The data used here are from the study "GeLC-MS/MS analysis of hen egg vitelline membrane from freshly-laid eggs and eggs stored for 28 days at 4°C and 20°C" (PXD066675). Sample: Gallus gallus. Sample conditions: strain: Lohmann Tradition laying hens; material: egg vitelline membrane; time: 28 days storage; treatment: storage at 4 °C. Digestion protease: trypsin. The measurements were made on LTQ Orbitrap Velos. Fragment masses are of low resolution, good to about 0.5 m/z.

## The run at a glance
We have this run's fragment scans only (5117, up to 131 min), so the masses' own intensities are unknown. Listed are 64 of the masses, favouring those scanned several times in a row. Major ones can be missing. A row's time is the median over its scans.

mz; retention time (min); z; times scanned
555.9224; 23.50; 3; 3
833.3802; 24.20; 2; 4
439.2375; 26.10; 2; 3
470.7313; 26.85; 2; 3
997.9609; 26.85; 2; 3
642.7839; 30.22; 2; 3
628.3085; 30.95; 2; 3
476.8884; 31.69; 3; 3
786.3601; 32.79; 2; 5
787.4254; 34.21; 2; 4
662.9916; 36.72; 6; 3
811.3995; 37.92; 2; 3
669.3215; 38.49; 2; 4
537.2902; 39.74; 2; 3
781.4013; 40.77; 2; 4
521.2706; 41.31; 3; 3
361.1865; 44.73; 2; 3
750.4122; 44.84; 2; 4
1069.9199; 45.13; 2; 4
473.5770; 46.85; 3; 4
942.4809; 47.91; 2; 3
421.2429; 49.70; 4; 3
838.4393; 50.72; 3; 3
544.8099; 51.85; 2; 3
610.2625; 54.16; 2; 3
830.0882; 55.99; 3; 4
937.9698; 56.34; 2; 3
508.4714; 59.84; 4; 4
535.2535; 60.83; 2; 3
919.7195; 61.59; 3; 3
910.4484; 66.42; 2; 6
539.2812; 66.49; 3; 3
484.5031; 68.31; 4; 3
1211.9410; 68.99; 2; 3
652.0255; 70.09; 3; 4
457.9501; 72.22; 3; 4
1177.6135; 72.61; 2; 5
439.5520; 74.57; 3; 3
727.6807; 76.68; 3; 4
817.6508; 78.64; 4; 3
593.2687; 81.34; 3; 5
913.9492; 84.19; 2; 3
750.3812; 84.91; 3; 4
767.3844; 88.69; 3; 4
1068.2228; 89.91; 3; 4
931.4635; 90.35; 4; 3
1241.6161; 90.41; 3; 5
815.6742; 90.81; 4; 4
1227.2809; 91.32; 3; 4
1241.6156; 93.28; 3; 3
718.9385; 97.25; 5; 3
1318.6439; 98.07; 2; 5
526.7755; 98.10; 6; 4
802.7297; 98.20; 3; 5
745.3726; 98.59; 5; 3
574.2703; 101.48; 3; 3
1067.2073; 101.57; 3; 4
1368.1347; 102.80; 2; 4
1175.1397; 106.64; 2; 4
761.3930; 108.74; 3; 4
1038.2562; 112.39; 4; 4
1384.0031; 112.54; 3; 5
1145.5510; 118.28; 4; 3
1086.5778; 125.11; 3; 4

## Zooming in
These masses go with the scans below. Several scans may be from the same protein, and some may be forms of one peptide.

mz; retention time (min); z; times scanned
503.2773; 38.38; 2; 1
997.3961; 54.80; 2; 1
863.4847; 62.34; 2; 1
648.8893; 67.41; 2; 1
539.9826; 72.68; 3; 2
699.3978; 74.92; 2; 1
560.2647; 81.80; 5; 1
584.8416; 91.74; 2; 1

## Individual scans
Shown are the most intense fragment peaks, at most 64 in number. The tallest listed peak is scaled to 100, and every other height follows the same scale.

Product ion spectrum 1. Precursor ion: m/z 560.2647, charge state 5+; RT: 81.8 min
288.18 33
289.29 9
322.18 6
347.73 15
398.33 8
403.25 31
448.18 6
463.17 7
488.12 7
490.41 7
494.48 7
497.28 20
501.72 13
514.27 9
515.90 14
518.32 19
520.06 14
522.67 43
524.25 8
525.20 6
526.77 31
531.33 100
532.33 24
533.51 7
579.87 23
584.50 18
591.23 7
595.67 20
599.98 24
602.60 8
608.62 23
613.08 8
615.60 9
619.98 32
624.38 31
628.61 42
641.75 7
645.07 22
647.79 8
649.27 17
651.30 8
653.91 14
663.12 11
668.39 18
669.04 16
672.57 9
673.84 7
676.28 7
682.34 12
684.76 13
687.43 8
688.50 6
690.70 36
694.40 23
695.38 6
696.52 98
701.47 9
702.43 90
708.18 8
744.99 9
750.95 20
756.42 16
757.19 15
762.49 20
Ions assigned:
m/z 288.18: y2
m/z 322.18: a2
m/z 403.25: y3
m/z 531.33: y4
m/z 532.33: y4 M+1
m/z 676.28: y5-H2O
m/z 694.40: y5 or y11(2+)
m/z 701.47: b5
Interpretation: WYDVHFPTLHNKGDYETYQDIR - 99%

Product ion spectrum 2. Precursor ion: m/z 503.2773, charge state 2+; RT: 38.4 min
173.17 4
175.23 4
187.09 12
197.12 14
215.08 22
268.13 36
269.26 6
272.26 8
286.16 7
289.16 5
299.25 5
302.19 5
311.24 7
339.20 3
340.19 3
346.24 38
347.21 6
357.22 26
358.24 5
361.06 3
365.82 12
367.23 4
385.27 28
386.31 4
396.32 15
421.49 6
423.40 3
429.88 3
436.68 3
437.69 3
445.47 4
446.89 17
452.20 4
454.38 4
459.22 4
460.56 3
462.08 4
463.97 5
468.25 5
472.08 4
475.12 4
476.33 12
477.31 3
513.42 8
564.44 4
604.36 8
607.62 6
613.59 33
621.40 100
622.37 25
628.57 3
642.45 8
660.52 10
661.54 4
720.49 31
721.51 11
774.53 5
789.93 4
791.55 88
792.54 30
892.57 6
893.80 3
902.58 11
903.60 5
Ions assigned:
m/z 175.23: y1
m/z 187.09: a2
m/z 197.12: b2-H2O
m/z 215.08: b2
m/z 272.26: y2-NH3
m/z 289.16: y2
m/z 311.24: y5(2+)
m/z 346.24: y3
m/z 367.23: b4-H2O
m/z 385.27: b4
m/z 386.31: b4 M+1
m/z 396.32: y7(2+)
m/z 446.89: y8(2+)
m/z 476.33: y4-NH3
m/z 477.31: y4-NH3 M+1
m/z 513.42: b5
m/z 604.36: y5-NH3
m/z 621.40: y5
m/z 622.37: y5 M+1
m/z 642.45: b6-H2O
m/z 660.52: b6
m/z 661.54: b6 M+1
m/z 720.49: y6
m/z 721.51: y6 M+1
m/z 774.53: y7-NH3
m/z 791.55: y7
m/z 792.54: y7 M+1
m/z 892.57: y8
Interpretation: LTAVQFGNR - 99%

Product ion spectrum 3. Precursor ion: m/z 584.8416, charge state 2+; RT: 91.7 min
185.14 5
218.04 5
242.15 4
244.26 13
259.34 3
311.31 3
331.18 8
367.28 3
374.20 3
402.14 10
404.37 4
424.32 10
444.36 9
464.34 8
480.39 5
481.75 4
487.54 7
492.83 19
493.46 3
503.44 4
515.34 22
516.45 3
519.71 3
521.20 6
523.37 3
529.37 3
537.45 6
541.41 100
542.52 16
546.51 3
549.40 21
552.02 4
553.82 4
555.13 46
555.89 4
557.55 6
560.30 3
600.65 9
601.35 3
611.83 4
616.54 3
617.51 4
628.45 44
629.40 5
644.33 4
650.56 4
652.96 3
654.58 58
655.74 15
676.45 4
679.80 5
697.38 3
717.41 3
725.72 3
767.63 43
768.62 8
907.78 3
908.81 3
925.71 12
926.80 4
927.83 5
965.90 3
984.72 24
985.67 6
Ions assigned:
m/z 185.14: b2
m/z 242.15: b3
m/z 244.26: y2
m/z 374.20: a4
m/z 402.14: b4
m/z 444.36: y4
m/z 464.34: y8(2+)
m/z 492.83: y9(2+)
m/z 515.34: b5
m/z 516.45: b5 M+1
m/z 523.37: y5-H2O
m/z 541.41: y5
m/z 542.52: y5 M+1
m/z 549.40: y10(2+)
m/z 628.45: b6
m/z 629.40: b6 M+1
m/z 654.58: y6
m/z 655.74: y6 M+1
m/z 767.63: y7
m/z 768.62: y7 M+1
m/z 925.71: b9
m/z 926.80: b9 M+1
m/z 984.72: y9
m/z 985.67: y9 M+1
Interpretation: ALGC(cam)IIPSLPK - 99%

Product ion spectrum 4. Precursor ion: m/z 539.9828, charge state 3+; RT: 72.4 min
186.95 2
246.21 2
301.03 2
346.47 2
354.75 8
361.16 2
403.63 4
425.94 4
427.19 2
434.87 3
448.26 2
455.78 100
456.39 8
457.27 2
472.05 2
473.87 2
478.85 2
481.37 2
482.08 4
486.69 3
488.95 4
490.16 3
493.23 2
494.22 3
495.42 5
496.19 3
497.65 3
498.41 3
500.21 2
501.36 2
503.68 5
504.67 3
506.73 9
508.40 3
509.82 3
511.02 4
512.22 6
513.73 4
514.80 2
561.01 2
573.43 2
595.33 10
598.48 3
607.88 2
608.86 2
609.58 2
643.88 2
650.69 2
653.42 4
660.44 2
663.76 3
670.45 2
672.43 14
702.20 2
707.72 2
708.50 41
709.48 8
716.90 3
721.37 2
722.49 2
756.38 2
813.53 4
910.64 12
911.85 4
Ions assigned:
m/z 354.75: b7(2+)
m/z 455.78: y8(2+)
m/z 508.40: b10(2+)
m/z 595.33: b6
m/z 708.50: b7
m/z 709.48: b7 M+1
m/z 813.53: y7
m/z 910.64: y8
Interpretation: SHGVTIIPPLQNTLK - 98%

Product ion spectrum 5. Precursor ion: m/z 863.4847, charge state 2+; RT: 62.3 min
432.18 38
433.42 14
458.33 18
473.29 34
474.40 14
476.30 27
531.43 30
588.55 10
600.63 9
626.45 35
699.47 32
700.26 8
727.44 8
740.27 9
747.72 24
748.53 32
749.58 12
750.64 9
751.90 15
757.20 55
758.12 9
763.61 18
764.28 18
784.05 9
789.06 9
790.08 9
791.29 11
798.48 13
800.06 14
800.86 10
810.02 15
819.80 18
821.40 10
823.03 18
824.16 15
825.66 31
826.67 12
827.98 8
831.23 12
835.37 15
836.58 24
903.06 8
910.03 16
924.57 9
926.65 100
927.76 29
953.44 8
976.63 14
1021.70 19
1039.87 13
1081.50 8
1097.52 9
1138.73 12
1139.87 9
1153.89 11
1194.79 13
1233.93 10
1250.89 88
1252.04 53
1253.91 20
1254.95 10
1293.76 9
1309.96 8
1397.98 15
Ions assigned:
m/z 458.33: b4-H2O
m/z 473.29: y4
m/z 474.40: y4 M+1
m/z 476.30: b4
m/z 588.55: y5
m/z 699.47: y12(2+) or y6-NH3
m/z 763.61: y13(2+)
m/z 926.65: y8
m/z 927.76: y8 M+1
m/z 1021.70: y9-H2O
m/z 1039.87: y9
m/z 1138.73: b10
m/z 1139.87: b10 M+1
m/z 1153.89: y10
m/z 1250.89: y11
m/z 1252.04: y11 M+1
m/z 1253.91: b11
m/z 1254.95: b11 M+1
m/z 1397.98: y12
Interpretation: AEKFPNIPLKDLGQR - 99%

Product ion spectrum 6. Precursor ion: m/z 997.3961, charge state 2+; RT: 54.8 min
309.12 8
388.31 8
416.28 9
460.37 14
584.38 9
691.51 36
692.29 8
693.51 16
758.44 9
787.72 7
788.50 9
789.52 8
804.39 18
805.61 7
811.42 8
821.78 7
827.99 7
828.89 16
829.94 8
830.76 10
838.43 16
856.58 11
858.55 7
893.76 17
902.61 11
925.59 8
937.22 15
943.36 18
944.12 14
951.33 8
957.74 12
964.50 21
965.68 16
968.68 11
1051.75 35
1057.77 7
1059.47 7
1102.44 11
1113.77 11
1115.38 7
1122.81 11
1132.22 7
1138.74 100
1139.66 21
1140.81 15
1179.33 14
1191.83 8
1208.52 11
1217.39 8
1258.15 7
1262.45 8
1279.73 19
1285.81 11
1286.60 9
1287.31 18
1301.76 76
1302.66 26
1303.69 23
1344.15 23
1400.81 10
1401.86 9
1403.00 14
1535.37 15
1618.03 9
Ions assigned:
m/z 416.28: b4-H2O
m/z 460.37: y4
m/z 691.51: y6
m/z 693.51: b6
m/z 787.72: y7-NH3
m/z 804.39: y7
m/z 838.43: b7-H2O
m/z 856.58: b7
m/z 925.59: b8-H2O
m/z 943.36: b8
m/z 964.50: y8
m/z 965.68: y8 M+1
m/z 1051.75: y9
m/z 1138.74: y10
m/z 1139.66: y10 M+1
m/z 1301.76: y11
m/z 1302.66: y11 M+1
m/z 1400.81: y12
m/z 1401.86: y12 M+1
m/z 1618.03: y14
Interpretation: SC(cam)EGC(cam)VYSSC(cam)LC(cam)AGEVR - 99%

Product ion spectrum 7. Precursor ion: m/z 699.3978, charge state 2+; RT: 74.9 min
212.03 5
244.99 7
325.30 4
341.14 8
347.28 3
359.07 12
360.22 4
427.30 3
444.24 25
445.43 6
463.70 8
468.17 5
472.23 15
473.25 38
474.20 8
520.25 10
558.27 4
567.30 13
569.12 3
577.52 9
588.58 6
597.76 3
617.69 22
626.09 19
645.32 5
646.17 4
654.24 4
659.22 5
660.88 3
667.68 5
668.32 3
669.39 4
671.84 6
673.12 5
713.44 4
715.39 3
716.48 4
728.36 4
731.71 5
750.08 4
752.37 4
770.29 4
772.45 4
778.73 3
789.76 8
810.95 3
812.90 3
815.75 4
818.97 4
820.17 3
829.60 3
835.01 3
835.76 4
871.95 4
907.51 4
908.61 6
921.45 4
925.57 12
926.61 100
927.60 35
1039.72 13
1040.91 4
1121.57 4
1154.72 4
Compared with scan 5, the neutral mass is about 328.17 Da lighter. Shared peaks include that scan's y4, y8 and y9. Shifted by that mass: that scan's b11 to 925.57 (b8 here).
Ions assigned:
m/z 341.14: b3-H2O
m/z 359.07: b3
m/z 444.24: a4
m/z 472.23: b4
m/z 473.25: y4
m/z 474.20: y4 M+1
m/z 520.25: y9(2+) or b9(2+)
m/z 577.52: y10(2+)
m/z 626.09: y11(2+)
m/z 716.48: y6
m/z 829.60: y7
m/z 907.51: b8-H2O
m/z 925.57: b8
m/z 926.61: y8
m/z 927.60: y8 M+1
m/z 1039.72: y9
m/z 1040.91: y9 M+1
Interpretation: FPNIPLKDLGQR - 99%

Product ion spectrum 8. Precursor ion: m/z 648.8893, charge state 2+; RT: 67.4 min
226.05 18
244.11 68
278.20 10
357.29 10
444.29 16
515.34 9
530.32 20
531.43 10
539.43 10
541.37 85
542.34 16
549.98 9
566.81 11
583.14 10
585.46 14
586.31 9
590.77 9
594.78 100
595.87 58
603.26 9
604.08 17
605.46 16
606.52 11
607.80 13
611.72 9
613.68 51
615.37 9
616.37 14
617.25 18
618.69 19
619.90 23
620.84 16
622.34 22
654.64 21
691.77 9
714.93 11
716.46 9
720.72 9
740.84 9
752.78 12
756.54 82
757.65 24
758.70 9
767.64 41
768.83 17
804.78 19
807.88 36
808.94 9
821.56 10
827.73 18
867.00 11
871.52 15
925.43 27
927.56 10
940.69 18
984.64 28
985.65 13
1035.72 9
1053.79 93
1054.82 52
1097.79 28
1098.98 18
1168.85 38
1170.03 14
Against scan 3, the neutral mass is about 128.10 Da heavier. Recurring here: scan 3's y2, y4, y5, y6, y7 and y9. Shifted by that mass: scan 3's b4 to 530.32 (b5 here), b6 to 756.54 (b7 here), b9 to 1053.79 (b10 here).
Ions assigned:
m/z 244.11: y2
m/z 357.29: y3
m/z 444.29: y4
m/z 530.32: b5
m/z 541.37: y5
m/z 542.34: y5 M+1
m/z 654.64: y6
m/z 756.54: b7
m/z 757.65: b7 M+1
m/z 767.64: y7
m/z 768.83: y7 M+1
m/z 927.56: y8
m/z 940.69: b9
m/z 984.64: y9
m/z 985.65: y9 M+1
m/z 1035.72: b10-H2O
m/z 1053.79: b10
m/z 1054.82: b10 M+1
m/z 1097.79: y10
m/z 1098.98: y10 M+1
m/z 1168.85: y11
m/z 1170.03: y11 M+1
Interpretation: KALGC(cam)IIPSLPK - 99%

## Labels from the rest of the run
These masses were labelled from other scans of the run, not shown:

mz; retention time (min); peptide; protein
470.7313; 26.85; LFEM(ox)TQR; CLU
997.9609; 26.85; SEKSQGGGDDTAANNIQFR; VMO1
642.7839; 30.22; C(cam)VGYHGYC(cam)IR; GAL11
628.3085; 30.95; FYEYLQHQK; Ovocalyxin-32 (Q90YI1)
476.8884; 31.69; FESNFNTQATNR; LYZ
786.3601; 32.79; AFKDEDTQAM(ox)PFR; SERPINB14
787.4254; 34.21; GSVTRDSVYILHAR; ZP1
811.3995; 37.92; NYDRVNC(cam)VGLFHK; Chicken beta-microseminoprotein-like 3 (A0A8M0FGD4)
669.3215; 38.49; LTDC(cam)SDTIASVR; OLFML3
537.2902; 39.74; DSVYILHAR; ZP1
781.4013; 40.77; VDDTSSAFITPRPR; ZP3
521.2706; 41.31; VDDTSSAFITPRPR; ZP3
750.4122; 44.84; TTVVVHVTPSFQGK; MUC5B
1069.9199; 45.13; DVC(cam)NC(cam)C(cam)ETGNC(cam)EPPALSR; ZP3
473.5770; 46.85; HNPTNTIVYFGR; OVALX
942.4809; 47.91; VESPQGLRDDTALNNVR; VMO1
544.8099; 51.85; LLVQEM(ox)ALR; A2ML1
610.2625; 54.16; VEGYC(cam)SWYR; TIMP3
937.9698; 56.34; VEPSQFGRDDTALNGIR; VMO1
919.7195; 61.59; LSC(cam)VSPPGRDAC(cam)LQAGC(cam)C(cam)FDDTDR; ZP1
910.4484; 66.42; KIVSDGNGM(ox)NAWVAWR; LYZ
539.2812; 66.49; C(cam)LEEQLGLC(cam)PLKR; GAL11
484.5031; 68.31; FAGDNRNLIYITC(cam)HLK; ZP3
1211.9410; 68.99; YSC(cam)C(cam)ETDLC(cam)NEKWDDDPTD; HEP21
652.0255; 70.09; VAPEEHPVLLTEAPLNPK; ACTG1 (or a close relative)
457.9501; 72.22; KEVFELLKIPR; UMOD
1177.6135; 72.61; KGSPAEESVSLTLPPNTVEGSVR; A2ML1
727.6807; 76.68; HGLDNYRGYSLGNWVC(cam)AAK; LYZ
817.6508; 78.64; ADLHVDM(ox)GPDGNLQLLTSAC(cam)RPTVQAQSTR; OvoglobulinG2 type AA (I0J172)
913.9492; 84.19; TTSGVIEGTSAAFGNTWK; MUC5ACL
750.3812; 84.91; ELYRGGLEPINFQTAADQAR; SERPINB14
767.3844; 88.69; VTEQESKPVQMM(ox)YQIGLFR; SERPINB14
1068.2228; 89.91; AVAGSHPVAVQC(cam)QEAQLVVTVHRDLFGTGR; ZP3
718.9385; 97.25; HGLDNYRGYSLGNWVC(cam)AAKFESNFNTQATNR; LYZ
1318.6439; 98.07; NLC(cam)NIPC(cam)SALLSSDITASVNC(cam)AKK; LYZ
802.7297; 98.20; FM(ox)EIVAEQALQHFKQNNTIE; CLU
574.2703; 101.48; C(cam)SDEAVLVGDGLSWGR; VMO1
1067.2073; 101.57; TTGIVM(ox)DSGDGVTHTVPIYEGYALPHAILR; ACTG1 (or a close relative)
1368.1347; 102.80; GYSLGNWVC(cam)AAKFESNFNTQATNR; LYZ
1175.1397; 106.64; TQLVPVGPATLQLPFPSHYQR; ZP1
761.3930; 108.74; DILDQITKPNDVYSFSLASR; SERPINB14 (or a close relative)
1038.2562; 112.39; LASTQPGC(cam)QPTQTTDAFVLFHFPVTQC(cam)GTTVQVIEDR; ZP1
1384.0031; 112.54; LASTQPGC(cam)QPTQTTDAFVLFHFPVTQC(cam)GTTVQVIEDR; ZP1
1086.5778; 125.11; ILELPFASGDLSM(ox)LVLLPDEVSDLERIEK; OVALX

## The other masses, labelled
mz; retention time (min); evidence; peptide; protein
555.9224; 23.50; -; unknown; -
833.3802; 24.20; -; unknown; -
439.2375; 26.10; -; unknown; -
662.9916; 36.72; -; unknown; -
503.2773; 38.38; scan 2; LTAVQFGNR; MUC5ACL
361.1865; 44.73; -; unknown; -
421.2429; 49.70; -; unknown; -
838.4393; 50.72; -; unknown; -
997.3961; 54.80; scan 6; SC(cam)EGC(cam)VYSSC(cam)LC(cam)AGEVR; A2ML1
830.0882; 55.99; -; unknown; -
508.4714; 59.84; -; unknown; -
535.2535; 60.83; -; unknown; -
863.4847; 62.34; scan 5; AEKFPNIPLKDLGQR; MUC5ACL
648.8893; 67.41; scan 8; KALGC(cam)IIPSLPK; A2ML1
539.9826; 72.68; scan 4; SHGVTIIPPLQNTLK; MUC5ACL
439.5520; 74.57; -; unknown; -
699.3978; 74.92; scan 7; FPNIPLKDLGQR; MUC5ACL
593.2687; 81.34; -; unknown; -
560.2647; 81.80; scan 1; WYDVHFPTLHNKGDYETYQDIR; MUC5ACL
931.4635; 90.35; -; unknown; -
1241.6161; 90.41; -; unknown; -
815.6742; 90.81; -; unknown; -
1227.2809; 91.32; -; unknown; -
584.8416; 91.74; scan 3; ALGC(cam)IIPSLPK; A2ML1
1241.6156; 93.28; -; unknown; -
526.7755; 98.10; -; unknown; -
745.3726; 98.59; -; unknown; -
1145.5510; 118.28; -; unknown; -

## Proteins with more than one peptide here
- Scans 1, 2, 4, 5 and 7: 5 peptides of VWFD domain-containing protein (MUC5ACL, A0A8V0ZNE4). These scans cover residues 56-70, 232-240, 1411-1425 and 1537-1558 of its 2139 residues.
- Scans 3, 6 and 8: 3 peptides of Alpha-2-macroglobulin like 1 (A2ML1, A0A8V0ZQ48). These scans cover residues 410-426 and 694-705 of its 1028 residues.